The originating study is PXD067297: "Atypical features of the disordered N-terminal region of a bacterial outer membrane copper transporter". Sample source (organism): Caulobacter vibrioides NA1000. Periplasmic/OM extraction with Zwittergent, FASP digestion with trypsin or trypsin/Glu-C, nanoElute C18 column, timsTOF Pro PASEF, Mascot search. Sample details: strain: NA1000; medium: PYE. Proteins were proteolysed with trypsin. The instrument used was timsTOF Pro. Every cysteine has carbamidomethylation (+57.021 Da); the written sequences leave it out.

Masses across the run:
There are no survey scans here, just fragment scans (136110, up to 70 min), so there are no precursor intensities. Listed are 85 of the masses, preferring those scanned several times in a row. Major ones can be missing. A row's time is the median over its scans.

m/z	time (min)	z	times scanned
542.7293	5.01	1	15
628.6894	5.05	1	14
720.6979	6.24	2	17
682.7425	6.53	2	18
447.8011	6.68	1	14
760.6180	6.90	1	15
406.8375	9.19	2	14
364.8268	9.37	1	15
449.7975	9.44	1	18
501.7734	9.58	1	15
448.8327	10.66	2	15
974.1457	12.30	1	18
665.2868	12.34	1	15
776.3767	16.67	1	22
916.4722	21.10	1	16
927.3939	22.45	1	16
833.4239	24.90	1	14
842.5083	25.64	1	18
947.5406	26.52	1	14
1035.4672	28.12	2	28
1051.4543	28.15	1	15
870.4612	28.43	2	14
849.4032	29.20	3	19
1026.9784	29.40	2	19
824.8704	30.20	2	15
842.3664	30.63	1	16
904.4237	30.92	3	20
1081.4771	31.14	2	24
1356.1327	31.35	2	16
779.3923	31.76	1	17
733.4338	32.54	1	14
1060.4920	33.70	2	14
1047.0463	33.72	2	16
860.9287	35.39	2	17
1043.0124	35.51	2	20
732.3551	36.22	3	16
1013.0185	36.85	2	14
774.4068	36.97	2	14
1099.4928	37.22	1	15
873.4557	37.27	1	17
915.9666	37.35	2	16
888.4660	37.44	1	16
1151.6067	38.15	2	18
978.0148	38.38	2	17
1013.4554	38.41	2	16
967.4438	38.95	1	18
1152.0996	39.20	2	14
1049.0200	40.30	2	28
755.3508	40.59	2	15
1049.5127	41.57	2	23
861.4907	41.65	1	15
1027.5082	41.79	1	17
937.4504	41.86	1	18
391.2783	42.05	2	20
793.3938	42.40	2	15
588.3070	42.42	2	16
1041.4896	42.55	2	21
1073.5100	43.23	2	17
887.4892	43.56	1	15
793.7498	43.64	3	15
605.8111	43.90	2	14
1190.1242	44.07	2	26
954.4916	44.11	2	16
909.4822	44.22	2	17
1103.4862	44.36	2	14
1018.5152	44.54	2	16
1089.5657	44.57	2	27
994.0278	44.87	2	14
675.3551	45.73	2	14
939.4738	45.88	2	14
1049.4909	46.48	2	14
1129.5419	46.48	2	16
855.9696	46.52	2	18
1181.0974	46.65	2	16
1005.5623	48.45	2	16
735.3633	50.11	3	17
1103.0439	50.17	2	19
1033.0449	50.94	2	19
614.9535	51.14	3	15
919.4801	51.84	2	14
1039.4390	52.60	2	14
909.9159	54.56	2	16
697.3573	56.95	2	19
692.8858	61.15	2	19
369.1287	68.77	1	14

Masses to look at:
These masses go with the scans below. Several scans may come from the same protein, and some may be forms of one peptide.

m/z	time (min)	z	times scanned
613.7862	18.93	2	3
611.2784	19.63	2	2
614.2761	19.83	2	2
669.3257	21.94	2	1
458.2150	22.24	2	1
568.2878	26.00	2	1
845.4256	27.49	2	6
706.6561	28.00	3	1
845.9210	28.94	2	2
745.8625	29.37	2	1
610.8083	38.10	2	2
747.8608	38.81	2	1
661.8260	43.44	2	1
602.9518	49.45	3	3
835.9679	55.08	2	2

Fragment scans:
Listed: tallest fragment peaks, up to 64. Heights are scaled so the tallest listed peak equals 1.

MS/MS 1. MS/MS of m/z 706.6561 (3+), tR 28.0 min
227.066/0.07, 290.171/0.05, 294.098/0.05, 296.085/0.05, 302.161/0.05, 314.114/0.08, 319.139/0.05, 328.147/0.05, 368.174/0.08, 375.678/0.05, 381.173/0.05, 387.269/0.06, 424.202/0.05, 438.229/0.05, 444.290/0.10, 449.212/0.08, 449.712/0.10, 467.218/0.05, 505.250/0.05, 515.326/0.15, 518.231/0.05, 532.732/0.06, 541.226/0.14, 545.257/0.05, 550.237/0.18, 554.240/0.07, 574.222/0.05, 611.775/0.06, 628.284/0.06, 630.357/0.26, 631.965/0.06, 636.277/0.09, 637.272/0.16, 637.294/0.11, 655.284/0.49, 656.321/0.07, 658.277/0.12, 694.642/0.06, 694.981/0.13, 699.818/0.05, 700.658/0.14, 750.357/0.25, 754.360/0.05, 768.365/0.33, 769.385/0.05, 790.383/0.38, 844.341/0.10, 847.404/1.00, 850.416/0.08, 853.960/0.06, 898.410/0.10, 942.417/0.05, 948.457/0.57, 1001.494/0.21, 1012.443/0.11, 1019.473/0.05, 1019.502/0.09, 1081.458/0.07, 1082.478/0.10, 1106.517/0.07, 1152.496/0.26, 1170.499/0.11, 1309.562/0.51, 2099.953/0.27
Labelled peaks:
* 387.269 = y3+
* 444.290 = y4+
* 515.326 = y5+
* 630.357 = y6+
* 790.383 = y7+
* 847.404 = y8+
* 424.202 = y8++
* 948.457 = y9+
* 1019.502 = y10+
* 1106.517 = y11+
* 368.174 = b3+
* 554.240 = b5+
* 655.284 = b6+
* 328.147 = b6++
* 768.365 = b7+
* 449.212 = b8++
* 1012.443 = b9+
* 550.237 = b10++
* 1170.499 = b11+
* 636.277 = b12++
* 1001.494 = y10-H2O+
* 545.257 = y11-NH3++
* 637.272 = b6-H2O+
* 319.139 = b6-H2O++
* 750.357 = b7-H2O+
* 375.678 = b7-H2O++
* 1081.458 = b10-H2O+
* 541.226 = b10-H2O++
* 1152.496 = b11-H2O+
* 700.658 = prec-H2O+++
What it could be: {"HVMADTLEDSATGCDAGIVR": "high, 99%"}
From: Phosphoribosylformylglycinamidine synthase subunit PurL (purL, Q9A5F0)

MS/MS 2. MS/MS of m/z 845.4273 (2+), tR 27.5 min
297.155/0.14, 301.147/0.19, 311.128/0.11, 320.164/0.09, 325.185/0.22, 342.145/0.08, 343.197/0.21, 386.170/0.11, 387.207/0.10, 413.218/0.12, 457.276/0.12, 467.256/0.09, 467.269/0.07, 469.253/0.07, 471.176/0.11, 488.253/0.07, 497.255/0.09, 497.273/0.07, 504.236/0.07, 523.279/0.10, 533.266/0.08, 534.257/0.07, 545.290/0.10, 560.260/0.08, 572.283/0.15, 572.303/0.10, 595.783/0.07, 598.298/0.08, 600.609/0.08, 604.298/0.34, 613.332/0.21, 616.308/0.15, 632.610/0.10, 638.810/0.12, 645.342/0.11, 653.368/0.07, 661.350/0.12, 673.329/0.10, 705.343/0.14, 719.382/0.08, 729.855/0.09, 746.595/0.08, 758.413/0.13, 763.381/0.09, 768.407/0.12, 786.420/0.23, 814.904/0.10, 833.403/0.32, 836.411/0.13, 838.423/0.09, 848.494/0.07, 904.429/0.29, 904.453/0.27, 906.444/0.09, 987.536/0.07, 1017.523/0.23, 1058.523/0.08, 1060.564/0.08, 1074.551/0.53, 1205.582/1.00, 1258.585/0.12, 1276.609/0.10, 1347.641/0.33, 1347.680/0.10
Labelled peaks:
* 533.266 = y5+
* 604.298 = y6+
* 705.343 = y7+
* 833.403 = y8+
* 904.429 = y9+
* 1017.523 = y10+
* 1074.551 = y11+
* 1205.582 = y12+
* 1276.609 = y13+
* 638.810 = y13++
* 1347.641 = y14+
* 343.197 = b3+
* 616.308 = b6+
* 673.329 = b7+
* 786.420 = b8+
* 1258.585 = y13-H2O+
* 729.855 = y15-NH3++
* 325.185 = b3-H2O+
* 467.256 = b5-H2O+
* 598.298 = b6-H2O+
* 768.407 = b8-H2O+
* 645.342 = a7+
* 836.411 = prec-H2O++
What it could be: {"LTQAAMGIAQTAGEEAK": "high, 99%"}
From: BMFP membrane fusogenic protein (CCNA_00526, A0A0H3C618)

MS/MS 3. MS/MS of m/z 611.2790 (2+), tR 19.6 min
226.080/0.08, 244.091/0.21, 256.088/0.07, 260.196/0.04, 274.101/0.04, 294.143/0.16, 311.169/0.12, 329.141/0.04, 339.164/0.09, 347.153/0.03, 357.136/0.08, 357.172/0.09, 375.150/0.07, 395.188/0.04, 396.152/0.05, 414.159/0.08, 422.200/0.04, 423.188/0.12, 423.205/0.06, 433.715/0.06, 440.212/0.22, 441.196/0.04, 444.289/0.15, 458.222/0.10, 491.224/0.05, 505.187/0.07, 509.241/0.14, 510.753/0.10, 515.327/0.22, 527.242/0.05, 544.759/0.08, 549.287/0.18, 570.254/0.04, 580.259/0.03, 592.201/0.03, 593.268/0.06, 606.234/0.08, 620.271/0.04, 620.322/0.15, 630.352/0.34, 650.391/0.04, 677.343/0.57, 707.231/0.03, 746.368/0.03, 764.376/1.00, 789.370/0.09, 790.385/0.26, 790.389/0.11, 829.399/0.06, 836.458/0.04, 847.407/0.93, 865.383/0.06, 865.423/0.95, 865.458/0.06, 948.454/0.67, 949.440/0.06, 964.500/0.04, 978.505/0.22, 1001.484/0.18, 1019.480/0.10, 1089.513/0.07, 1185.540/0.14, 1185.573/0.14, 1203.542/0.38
Compared with scan 1, the neutral mass is about 896.40 Da lighter. Shared peaks include scan 1's y4+, y5+, y6+, y7+, y8+, y9+ and y10+. Moved by the same mass: scan 1's b11+ to 274.101 (b3+ here).
Labelled peaks:
* 444.289 = y4+
* 515.327 = y5+
* 630.352 = y6+
* 790.389 = y7+
* 847.407 = y8+
* 948.454 = y9+
* 1019.480 = y10+
* 274.101 = b3+
* 375.150 = b4+
* 592.201 = b6+
* 707.231 = b7+
* 829.399 = y8-H2O+
* 1001.484 = y10-H2O+
* 1089.513 = y11-NH3+
* 544.759 = y11-H2O++
* 256.088 = b3-H2O+
* 357.136 = b4-H2O+
* 414.159 = b5-H2O+
* 347.153 = a4+
* 244.091 = int. DAG
What it could be: {"DSATGCDAGIVR": "high, 99%"}
From: Phosphoribosylformylglycinamidine synthase subunit PurL (purL, Q9A5F0)

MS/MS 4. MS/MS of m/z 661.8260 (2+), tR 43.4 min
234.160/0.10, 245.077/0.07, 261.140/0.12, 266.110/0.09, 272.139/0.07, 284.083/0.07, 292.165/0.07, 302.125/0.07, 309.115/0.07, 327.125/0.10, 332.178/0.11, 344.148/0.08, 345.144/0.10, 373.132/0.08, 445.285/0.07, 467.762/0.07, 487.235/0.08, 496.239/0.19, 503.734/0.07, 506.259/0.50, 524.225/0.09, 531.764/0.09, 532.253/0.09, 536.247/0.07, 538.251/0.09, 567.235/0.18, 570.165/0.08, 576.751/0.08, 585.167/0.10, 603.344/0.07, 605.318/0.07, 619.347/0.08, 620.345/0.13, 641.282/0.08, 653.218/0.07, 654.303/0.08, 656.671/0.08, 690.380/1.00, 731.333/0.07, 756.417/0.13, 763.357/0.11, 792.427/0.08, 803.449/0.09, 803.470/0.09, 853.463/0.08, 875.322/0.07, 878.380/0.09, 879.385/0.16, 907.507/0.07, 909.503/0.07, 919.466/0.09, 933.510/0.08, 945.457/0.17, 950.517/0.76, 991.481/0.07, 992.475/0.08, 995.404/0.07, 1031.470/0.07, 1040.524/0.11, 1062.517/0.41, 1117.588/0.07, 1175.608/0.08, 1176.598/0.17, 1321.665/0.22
Labelled peaks:
* 261.140 = y2+
* 332.178 = y3+
* 756.417 = y7+
* 853.463 = y8+
* 950.517 = y9+
* 245.077 = b2+
* 373.132 = b4+
* 567.235 = b6+
* 763.357 = b8+
* 878.380 = b9+
* 991.481 = b10+
* 1062.517 = b11+
* 1175.608 = b12+
* 284.083 = b3-H2O+
* 292.165 = int. PPP
* 506.259 = int. PPPVD
* 619.347 = int. PPPVDL
* 992.475 = b10+ isotope
What it could be: {"EDGAPPPVDLALE": "high, 99%"}
From: Phosphoribosylformylglycinamidine synthase subunit PurL (purL, Q9A5F0)

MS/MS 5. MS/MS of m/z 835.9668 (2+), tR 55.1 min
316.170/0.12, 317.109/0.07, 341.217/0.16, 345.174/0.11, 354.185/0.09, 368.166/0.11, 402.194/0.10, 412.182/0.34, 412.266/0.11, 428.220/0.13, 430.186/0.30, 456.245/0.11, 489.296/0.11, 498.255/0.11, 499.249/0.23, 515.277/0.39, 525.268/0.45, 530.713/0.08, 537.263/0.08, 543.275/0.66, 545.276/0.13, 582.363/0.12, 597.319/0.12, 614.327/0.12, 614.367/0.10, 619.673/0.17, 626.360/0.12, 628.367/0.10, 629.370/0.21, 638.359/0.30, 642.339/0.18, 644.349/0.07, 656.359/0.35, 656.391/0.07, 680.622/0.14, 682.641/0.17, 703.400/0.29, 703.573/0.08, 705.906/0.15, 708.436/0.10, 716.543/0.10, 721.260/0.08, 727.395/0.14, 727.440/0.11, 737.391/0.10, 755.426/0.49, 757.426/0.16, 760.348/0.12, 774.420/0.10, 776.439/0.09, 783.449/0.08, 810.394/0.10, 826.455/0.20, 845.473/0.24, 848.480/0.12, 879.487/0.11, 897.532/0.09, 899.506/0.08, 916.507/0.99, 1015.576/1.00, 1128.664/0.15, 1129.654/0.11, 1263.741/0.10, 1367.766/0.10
Labelled peaks:
* 489.296 = y5+
* 703.400 = y7+
* 845.473 = y9+
* 916.507 = y10+
* 1015.576 = y11+
* 1128.664 = y12+
* 430.186 = b5+
* 543.275 = b6+
* 656.359 = b7+
* 755.426 = b8+
* 826.455 = b9+
* 727.395 = y16-NH3++
* 412.182 = b5-H2O+
* 525.268 = b6-H2O+
* 638.359 = b7-H2O+
* 879.487 = b10-H2O+
* 402.194 = a5+
* 515.277 = a6+
* 628.367 = a7+
* 317.109 = int. SDGG
* 341.217 = int. GGLL
What it could be: {"LSDGGLLVAAADVALASK": "fairly high, 90%"}
From: Phosphoribosylformylglycinamidine synthase subunit PurL (purL, Q9A5F0)

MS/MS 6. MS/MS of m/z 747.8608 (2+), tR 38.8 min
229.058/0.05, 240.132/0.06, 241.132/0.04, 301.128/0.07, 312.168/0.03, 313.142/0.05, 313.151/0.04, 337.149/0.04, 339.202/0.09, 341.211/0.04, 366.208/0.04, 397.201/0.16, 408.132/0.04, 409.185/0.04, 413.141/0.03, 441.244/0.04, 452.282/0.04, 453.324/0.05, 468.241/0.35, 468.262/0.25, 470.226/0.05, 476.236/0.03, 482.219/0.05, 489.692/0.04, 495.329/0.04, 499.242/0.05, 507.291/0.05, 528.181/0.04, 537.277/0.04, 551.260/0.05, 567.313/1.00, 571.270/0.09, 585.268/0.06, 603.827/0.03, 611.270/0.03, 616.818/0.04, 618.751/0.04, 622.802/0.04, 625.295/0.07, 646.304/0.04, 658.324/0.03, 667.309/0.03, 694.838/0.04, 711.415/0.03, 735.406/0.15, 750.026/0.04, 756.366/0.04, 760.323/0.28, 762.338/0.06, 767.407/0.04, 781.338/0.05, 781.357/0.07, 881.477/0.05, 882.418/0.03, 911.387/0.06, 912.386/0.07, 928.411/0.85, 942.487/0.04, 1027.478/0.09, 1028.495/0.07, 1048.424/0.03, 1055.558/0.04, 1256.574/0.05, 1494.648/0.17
Labelled peaks:
* 760.323 = y6+
* 928.411 = y8+
* 1027.478 = y9+
* 397.201 = b4+
* 468.241 = b5+
* 567.313 = b6+
* 735.406 = b8+
* 911.387 = y8-NH3+
* 240.132 = int. PAA
* 301.128 = int. NW
* 313.151 = int. PTN
* 339.202 = int. PAAV
* 507.291 = int. PAAVPA
* 912.386 = y8-NH3+ isotope
What it could be: {"LDPAAVPAPTNWNE": "medium, 75%", "anything else": "very low, 25%"}
From: Phosphoribosylformylglycinamidine synthase subunit PurL (purL, Q9A5F0), if the peptide is right

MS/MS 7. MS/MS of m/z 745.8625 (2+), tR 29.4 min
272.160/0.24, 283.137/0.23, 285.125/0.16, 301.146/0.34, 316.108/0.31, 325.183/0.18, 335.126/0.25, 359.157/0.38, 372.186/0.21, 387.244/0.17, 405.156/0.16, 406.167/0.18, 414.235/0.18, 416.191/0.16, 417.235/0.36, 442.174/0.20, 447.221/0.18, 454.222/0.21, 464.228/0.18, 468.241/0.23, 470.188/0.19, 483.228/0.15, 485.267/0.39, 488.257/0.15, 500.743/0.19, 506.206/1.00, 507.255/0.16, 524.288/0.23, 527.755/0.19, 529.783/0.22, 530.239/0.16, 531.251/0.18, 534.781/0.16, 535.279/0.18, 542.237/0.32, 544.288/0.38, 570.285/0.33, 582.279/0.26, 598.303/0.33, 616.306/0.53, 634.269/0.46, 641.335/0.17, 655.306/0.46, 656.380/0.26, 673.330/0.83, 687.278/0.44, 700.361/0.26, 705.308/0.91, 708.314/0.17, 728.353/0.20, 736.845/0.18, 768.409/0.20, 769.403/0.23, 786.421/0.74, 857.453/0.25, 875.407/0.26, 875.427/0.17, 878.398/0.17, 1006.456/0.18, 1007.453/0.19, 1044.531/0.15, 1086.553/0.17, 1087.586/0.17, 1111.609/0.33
Compared with scan 2, this peptide measures about 199.13 Da lighter. Shared peaks include that scan's b6+, b7+ and b8+. Shifted by that mass: that scan's y7+ to 506.206 (y5+ here), y8+ to 634.269 (y6+ here), y9+ to 705.308 (y7+ here), y11+ to 875.407 (y9+ here), y12+ to 1006.456 (y10+ here).
Labelled peaks:
* 405.156 = y4+
* 506.206 = y5+
* 634.269 = y6+
* 705.308 = y7+
* 875.407 = y9+
* 1006.456 = y10+
* 414.235 = b4+
* 485.267 = b5+
* 616.306 = b6+
* 673.330 = b7+
* 786.421 = b8+
* 857.453 = b9+
* 1086.553 = b11+
* 316.108 = y3-H2O+
* 325.183 = b3-H2O+
* 468.241 = b5-NH3+
* 598.303 = b6-H2O+
* 768.409 = b8-H2O+
* 769.403 = b8-NH3+
* 736.845 = prec-H2O++
* 359.157 = int. TAGE
* 372.186 = int. TQAA
* 1007.453 = y10+ isotope
What it could be: {"LTQAAMGIAQTAGEE": "high, 99%"}
From: BMFP membrane fusogenic protein (CCNA_00526, A0A0H3C618)

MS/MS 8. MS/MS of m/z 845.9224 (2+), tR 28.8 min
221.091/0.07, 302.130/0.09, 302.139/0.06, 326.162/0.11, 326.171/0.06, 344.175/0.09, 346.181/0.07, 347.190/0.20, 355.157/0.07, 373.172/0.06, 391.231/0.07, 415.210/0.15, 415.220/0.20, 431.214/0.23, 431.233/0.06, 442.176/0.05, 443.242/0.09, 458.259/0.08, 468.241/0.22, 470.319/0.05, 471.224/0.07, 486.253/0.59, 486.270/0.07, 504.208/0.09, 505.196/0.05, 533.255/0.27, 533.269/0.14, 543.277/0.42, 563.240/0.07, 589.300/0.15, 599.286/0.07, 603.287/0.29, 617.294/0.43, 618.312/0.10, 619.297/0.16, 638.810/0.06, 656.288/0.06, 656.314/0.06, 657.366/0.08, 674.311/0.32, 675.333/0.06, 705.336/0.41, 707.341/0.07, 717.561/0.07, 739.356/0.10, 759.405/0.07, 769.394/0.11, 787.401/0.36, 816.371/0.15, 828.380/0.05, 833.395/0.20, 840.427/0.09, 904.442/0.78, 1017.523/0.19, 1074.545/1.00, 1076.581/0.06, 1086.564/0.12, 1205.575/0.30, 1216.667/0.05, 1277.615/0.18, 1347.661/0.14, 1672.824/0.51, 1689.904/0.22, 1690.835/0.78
Compared with scan 2, this peptide measures about 0.99 Da heavier. Recurring here: scan 2's y7+, y8+, y9+, y10+, y11+, y12+, y13++ and y14+. Shifted by that mass: scan 2's b6+ to 617.294, b7+ to 674.311, b8+ to 787.401.
Labelled peaks:
* 347.190 = y3+
* 533.255 = y5+
* 705.336 = y7+
* 833.395 = y8+
* 904.442 = y9+
* 1017.523 = y10+
* 1074.545 = y11+
* 1205.575 = y12+
* 603.287 = y12++
* 638.810 = y13++
* 1347.661 = y14+
* 344.175 = b3+
* 415.220 = b4+
* 486.253 = b5+
* 617.294 = b6+
* 674.311 = b7+
* 787.401 = b8+
* 816.371 = y8-NH3+
* 326.171 = b3-H2O+
* 468.241 = b5-H2O+
* 599.286 = b6-H2O+
* 656.314 = b7-H2O+
* 769.394 = b8-H2O+
* 840.427 = b9-H2O+
* 458.259 = a5+
* 589.300 = a6+
* 759.405 = a8+
* 302.130 = int. TQ[+0.9840]A
* 373.172 = int. TQ[+0.9840]AA
What it could be: {"LTQ[+0.9840]AAMGIAQTAGEEAK": "fairly high, 95%"}
From: BMFP membrane fusogenic protein (CCNA_00526, A0A0H3C618)

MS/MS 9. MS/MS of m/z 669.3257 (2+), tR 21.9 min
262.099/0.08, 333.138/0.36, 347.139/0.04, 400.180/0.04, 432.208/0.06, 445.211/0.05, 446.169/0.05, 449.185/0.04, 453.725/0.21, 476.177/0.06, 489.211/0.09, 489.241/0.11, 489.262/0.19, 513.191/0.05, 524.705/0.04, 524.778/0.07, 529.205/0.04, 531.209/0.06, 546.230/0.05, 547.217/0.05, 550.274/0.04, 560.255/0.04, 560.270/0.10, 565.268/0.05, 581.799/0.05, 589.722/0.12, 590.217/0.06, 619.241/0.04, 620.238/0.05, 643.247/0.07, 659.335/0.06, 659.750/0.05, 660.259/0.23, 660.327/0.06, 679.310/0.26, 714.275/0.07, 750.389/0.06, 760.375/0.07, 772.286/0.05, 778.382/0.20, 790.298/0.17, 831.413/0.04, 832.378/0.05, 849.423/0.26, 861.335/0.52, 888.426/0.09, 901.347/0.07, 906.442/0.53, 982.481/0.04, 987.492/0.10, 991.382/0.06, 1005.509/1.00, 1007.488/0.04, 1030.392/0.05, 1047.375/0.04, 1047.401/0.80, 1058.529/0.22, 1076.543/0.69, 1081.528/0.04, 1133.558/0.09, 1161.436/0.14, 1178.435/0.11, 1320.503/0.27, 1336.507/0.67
Labelled peaks:
* 262.099 = y3+
* 333.138 = y4+
* 432.208 = y5+
* 560.270 = y7+
* 659.335 = y8+
* 565.268 = b6+
* 679.310 = b7+
* 778.382 = b8+
* 849.423 = b9+
* 906.442 = b10+
* 453.725 = b10++
* 1005.509 = b11+
* 1076.543 = b12+
* 1133.558 = b13+
* 760.375 = b8-H2O+
* 831.413 = b9-H2O+
* 888.426 = b10-H2O+
* 445.211 = b10-NH3++
* 987.492 = b11-H2O+
* 1058.529 = b12-H2O+
* 750.389 = a8+
* 660.327 = prec-H2O++
What it could be: {"EAGVHANVAGVAGGE": "high, 99%"}
From: Phosphoribosylformylglycinamidine synthase subunit PurL (purL, Q9A5F0)

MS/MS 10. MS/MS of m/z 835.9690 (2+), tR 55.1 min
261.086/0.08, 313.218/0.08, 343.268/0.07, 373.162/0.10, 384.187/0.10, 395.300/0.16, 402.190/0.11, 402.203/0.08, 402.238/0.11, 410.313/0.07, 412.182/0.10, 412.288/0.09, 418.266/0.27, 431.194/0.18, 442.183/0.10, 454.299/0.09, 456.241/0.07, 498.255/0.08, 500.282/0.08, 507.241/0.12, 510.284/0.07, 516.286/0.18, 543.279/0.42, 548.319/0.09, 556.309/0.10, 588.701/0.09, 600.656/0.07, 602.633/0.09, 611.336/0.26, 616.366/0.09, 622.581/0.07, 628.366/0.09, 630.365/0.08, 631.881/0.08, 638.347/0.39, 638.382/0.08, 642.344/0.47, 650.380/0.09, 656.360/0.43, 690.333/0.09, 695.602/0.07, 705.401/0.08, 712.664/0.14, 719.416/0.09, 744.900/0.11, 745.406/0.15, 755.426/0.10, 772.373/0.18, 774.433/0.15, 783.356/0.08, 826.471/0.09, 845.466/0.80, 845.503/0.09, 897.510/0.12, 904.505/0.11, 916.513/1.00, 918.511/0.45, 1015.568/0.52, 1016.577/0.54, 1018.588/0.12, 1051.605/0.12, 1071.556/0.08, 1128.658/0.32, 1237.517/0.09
The same precursor as scan 5 and at about the same time. Shared peaks include scan 5's b6+, b7+, b8+, b9+, y9+, y10+, y11+ and y12+.
Labelled peaks:
* 418.266 = y4+
* 774.433 = y8+
* 845.466 = y9+
* 916.513 = y10+
* 1015.568 = y11+
* 1128.658 = y12+
* 543.279 = b6+
* 656.360 = b7+
* 755.426 = b8+
* 826.471 = b9+
* 897.510 = b10+
* 412.182 = b5-H2O+
* 638.347 = b7-H2O+
* 628.366 = a7+
* 1016.577 = y11+ isotope
What it could be: {"LSDGGLLVAAADVALASK": "fairly high, 90%"}
From: Phosphoribosylformylglycinamidine synthase subunit PurL (purL, Q9A5F0)

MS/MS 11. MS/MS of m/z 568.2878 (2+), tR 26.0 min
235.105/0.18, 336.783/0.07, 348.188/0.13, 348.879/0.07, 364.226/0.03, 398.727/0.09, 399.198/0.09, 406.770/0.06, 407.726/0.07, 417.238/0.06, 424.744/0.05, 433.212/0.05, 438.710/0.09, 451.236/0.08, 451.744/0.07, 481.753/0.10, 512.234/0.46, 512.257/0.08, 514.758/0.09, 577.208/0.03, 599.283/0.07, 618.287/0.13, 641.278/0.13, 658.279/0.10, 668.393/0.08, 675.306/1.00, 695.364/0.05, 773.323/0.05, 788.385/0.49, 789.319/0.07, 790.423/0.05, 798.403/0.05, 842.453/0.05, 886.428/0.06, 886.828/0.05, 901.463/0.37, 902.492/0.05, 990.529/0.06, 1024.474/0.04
Labelled peaks:
* 675.306 = y6+
* 788.385 = y7+
* 901.463 = y8+
* 451.236 = y8++
* 235.105 = b2+
* 348.188 = b3+
* 658.279 = y6-NH3+
What it could be: {"AYLLGEDQAR": "medium, 80%", "anything else": "very low, 20%"}
From: Phosphoribosylformylglycinamidine synthase subunit PurL (purL, Q9A5F0), if the peptide is right

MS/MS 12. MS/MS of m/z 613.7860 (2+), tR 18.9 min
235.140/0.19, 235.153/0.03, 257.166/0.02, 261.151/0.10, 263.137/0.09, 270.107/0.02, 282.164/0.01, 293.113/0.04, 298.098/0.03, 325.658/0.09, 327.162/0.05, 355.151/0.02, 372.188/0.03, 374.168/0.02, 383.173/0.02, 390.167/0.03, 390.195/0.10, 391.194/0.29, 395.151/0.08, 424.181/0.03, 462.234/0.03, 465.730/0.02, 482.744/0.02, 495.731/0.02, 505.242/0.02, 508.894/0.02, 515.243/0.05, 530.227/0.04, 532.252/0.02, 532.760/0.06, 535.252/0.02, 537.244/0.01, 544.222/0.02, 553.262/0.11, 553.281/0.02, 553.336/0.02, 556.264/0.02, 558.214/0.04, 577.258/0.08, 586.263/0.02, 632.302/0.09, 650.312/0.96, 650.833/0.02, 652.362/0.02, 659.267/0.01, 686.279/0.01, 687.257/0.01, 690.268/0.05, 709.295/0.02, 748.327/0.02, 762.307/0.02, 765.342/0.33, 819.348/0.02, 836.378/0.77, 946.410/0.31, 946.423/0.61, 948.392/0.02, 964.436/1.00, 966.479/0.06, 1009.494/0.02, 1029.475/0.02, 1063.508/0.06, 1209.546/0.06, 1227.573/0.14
Labelled peaks:
* 261.151 = y3+
* 390.195 = y4+
* 553.262 = y5+
* 650.312 = y6+
* 325.658 = y6++
* 765.342 = y7+
* 383.173 = y7++
* 836.378 = y8+
* 964.436 = y9+
* 1063.508 = y10+
* 532.252 = y10++
* 263.137 = b2+
* 391.194 = b3+
* 462.234 = b4+
* 577.258 = b5+
* 372.188 = y4-H2O+
* 535.252 = y5-H2O+
* 632.302 = y6-H2O+
* 748.327 = y7-NH3+
* 819.348 = y8-NH3+
* 946.423 = y9-H2O+
* 374.168 = b3-NH3+
* 948.392 = b8-H2O+
* 235.140 = a2+
* 293.113 = int. YE
* 390.167 = int. PYE
What it could be: {"YVQADPYEGGK": "high, 99%"}
From: Phosphoribosylformylglycinamidine synthase subunit PurL (purL, Q9A5F0)

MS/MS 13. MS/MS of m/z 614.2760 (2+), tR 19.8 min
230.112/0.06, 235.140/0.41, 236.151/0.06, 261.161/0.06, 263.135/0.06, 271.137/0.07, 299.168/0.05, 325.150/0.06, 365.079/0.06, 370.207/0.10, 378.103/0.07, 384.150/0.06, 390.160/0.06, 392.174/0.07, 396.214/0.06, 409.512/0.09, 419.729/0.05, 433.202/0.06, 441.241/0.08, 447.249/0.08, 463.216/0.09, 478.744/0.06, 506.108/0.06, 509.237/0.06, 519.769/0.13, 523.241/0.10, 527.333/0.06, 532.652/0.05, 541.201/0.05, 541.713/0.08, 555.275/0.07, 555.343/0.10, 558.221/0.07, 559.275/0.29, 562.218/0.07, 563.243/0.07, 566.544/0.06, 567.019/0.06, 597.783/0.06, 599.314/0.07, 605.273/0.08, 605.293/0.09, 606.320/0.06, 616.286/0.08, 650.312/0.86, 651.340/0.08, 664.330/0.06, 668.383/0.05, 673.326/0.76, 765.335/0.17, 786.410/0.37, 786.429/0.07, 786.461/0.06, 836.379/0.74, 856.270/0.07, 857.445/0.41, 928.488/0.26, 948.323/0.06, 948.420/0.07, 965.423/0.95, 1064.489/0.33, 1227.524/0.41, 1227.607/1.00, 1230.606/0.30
Against scan 12, this peptide measures about 0.98 Da heavier. Recurring here: scan 12's b2+, y6+, y7+ and y8+. Shifted by that mass: that scan's b3+ to 392.174, b4+ to 463.216, y9+ to 965.423, y10+ to 1064.489.
Labelled peaks:
* 261.161 = y3+
* 650.312 = y6+
* 765.335 = y7+
* 836.379 = y8+
* 965.423 = y9+
* 1064.489 = y10+
* 263.135 = b2+
* 392.174 = b3+
* 463.216 = b4+
* 235.140 = a2+
* 605.273 = prec-H2O++
What it could be: {"YVQ[+0.9840]ADPYEGGK": "high, 99%"}
From: Phosphoribosylformylglycinamidine synthase subunit PurL (purL, Q9A5F0)

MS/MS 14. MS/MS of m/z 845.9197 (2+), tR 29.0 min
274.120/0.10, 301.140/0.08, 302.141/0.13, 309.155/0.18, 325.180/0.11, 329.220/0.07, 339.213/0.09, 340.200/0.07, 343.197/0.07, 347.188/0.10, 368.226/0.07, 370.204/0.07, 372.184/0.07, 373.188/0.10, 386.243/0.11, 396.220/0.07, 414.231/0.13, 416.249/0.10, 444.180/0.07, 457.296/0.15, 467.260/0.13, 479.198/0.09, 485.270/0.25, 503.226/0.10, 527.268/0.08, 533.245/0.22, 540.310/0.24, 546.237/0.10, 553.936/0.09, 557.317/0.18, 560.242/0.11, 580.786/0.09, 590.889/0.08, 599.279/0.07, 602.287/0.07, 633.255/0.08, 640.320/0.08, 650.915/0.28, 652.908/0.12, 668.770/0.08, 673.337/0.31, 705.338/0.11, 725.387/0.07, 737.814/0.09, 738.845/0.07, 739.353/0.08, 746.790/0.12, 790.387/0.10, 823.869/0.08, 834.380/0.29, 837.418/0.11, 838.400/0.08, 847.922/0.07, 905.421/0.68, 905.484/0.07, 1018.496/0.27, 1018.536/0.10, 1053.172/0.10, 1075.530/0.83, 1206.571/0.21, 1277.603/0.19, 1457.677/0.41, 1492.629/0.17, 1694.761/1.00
Compared with scan 2, this peptide measures about 0.98 Da heavier. The peaks in common include that scan's b3+, b7+ and y7+. Moved by the same mass: scan 2's y8+ to 834.380, y9+ to 905.421, y10+ to 1018.496, y11+ to 1075.530, y12+ to 1206.571.
Labelled peaks:
* 347.188 = y3+
* 705.338 = y7+
* 834.380 = y8+
* 905.421 = y9+
* 1018.496 = y10+
* 1075.530 = y11+
* 1206.571 = y12+
* 1277.603 = y13+
* 738.845 = y15++
* 343.197 = b3+
* 414.231 = b4+
* 485.270 = b5+
* 673.337 = b7+
* 396.220 = b4-H2O+
* 467.260 = b5-H2O+
* 599.279 = b6-NH3+
* 837.418 = prec-NH3++
* 274.120 = int. AAM
* 372.184 = int. TQAA
* 373.188 = int. AMGI
* 739.353 = y15++ isotope
What it could be: {"LTQAAMGIAQ[+0.9840]TAGEEAK": "high, 99%"}
From: BMFP membrane fusogenic protein (CCNA_00526, A0A0H3C618)

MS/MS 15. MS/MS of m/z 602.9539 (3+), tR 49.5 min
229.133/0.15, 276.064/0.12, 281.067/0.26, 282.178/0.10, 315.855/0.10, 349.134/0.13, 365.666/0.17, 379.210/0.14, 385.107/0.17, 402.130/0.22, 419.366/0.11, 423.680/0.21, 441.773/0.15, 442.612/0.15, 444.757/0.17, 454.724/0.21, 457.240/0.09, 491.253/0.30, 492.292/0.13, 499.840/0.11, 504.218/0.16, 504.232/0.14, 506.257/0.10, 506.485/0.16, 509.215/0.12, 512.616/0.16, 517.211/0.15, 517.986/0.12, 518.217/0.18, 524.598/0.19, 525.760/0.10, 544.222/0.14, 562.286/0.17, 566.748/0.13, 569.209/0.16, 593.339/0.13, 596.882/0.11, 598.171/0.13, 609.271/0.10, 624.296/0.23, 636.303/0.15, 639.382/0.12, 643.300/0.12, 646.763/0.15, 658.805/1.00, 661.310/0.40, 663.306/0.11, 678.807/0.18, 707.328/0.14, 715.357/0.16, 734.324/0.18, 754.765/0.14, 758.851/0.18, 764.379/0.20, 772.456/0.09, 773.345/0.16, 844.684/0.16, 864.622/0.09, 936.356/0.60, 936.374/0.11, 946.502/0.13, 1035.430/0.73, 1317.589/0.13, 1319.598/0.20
Labelled peaks:
* 491.253 = y4+
* 562.286 = y5+
* 661.310 = b6+
* 936.356 = b8+
* 1035.430 = b9+
* 518.217 = b9++
* 566.748 = b10++
* 658.805 = b12++
* 707.328 = b13++
* 544.222 = b5-H2O+
* 643.300 = b6-H2O+
* 509.215 = b9-H2O++
* 639.382 = int. PLAPLF
What it could be: {"HHGETVCDVPLAPLFD": "fairly high, 90%"}
From: Phosphoribosylformylglycinamidine synthase subunit PurL (purL, Q9A5F0)

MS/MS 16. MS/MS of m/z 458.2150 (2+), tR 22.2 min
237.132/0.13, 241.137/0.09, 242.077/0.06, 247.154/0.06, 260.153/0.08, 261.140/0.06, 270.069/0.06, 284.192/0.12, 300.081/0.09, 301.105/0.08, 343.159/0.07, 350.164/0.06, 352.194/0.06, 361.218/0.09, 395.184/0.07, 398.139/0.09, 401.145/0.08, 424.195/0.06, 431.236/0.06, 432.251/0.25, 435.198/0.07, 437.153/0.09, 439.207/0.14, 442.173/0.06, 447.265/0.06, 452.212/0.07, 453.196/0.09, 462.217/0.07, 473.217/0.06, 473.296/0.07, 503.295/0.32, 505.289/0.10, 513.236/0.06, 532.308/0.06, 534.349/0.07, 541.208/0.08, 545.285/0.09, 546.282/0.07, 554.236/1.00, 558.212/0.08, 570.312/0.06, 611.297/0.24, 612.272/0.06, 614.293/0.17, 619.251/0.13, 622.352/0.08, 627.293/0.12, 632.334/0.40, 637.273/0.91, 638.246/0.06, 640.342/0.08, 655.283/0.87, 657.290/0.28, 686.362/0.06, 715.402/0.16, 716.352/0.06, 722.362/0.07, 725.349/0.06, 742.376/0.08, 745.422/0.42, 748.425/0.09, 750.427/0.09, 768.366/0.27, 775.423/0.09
Compared with scan 1, this peptide measures about 1202.53 Da lighter. Shared peaks include scan 1's b5+, b6+ and b7+.
Labelled peaks:
* 261.140 = y2+
* 237.132 = b2+
* 439.207 = b4+
* 554.236 = b5+
* 655.283 = b6+
* 768.366 = b7+
* 350.164 = b3-H2O+
* 637.273 = b6-H2O+
What it could be: {"HVMADTLE": "fairly high, 95%"}
From: Phosphoribosylformylglycinamidine synthase subunit PurL (purL, Q9A5F0)

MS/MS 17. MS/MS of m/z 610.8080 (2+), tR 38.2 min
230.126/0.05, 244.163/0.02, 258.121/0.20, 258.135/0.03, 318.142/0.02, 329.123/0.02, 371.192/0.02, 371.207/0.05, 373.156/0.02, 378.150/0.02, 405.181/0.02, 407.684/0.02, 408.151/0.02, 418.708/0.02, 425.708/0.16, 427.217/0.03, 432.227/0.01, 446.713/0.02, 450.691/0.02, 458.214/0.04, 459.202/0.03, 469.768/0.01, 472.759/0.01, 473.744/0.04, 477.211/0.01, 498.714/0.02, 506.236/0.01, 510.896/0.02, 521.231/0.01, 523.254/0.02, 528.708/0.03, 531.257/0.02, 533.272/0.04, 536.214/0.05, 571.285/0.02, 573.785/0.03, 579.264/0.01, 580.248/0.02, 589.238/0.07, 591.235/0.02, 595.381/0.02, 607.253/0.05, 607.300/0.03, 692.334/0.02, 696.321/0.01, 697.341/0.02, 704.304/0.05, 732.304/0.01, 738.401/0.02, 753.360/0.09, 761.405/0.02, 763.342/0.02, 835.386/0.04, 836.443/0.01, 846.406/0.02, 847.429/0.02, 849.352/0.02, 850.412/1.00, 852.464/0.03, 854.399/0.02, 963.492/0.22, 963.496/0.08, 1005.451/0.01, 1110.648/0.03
Labelled peaks:
* 244.163 = y2+
* 533.272 = y5+
* 753.360 = y7+
* 850.412 = y8+
* 425.708 = y8++
* 963.496 = y9+
* 258.121 = b2+
* 371.207 = b3+
* 258.135 = y5-H2O++
* 473.744 = y9-NH3++
* 230.126 = a2+
* 318.142 = int. PGY
* 536.214 = int. PGYMS
* 607.253 = int. PGYMSA
What it could be: {"AWLPGYMSAPK": "high, 99%"}
From: Phosphoribosylformylglycinamidine synthase subunit PurL (purL, Q9A5F0)

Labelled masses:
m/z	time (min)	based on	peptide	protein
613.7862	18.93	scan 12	YVQADPYEGGK	purL
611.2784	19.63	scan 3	DSATGCDAGIVR	purL
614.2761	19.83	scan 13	YVQ[+0.9840]ADPYEGGK	purL
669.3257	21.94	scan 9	EAGVHANVAGVAGGE	purL
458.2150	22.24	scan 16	HVMADTLE	purL
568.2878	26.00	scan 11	AYLLGEDQAR (uncertain)	purL, if the peptide is right
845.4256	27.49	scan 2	LTQAAMGIAQTAGEEAK	BMFP membrane fusogenic protein (A0A0H3C618)
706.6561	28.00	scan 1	HVMADTLEDSATGCDAGIVR	purL
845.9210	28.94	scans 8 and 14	LTQAAMGIAQ[+0.9840]TAGEEAK	BMFP membrane fusogenic protein (A0A0H3C618)
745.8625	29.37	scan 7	LTQAAMGIAQTAGEE	BMFP membrane fusogenic protein (A0A0H3C618)
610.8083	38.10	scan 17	AWLPGYMSAPK	purL
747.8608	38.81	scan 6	LDPAAVPAPTNWNE (uncertain)	purL, if the peptide is right
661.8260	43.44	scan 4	EDGAPPPVDLALE	purL
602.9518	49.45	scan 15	HHGETVCDVPLAPLFD	purL
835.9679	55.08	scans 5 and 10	LSDGGLLVAAADVALASK	purL

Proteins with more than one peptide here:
- Scans 1, 3, 4, 5, 9, 10, 12, 13, 15, 16 and 17: 9 peptides of Phosphoribosylformylglycinamidine synthase subunit PurL (purL, Q9A5F0). These scans cover residues 359-374, 429-448, 466-476, 601-613, 635-652, 693-707 and 728-738 of its 739 residues. Scans 6 and 11 may belong here too.
- Scans 2, 7, 8 and 14: 2 peptides of BMFP membrane fusogenic protein (CCNA_00526, A0A0H3C618). These scans cover residues 14-30 of its 85 residues.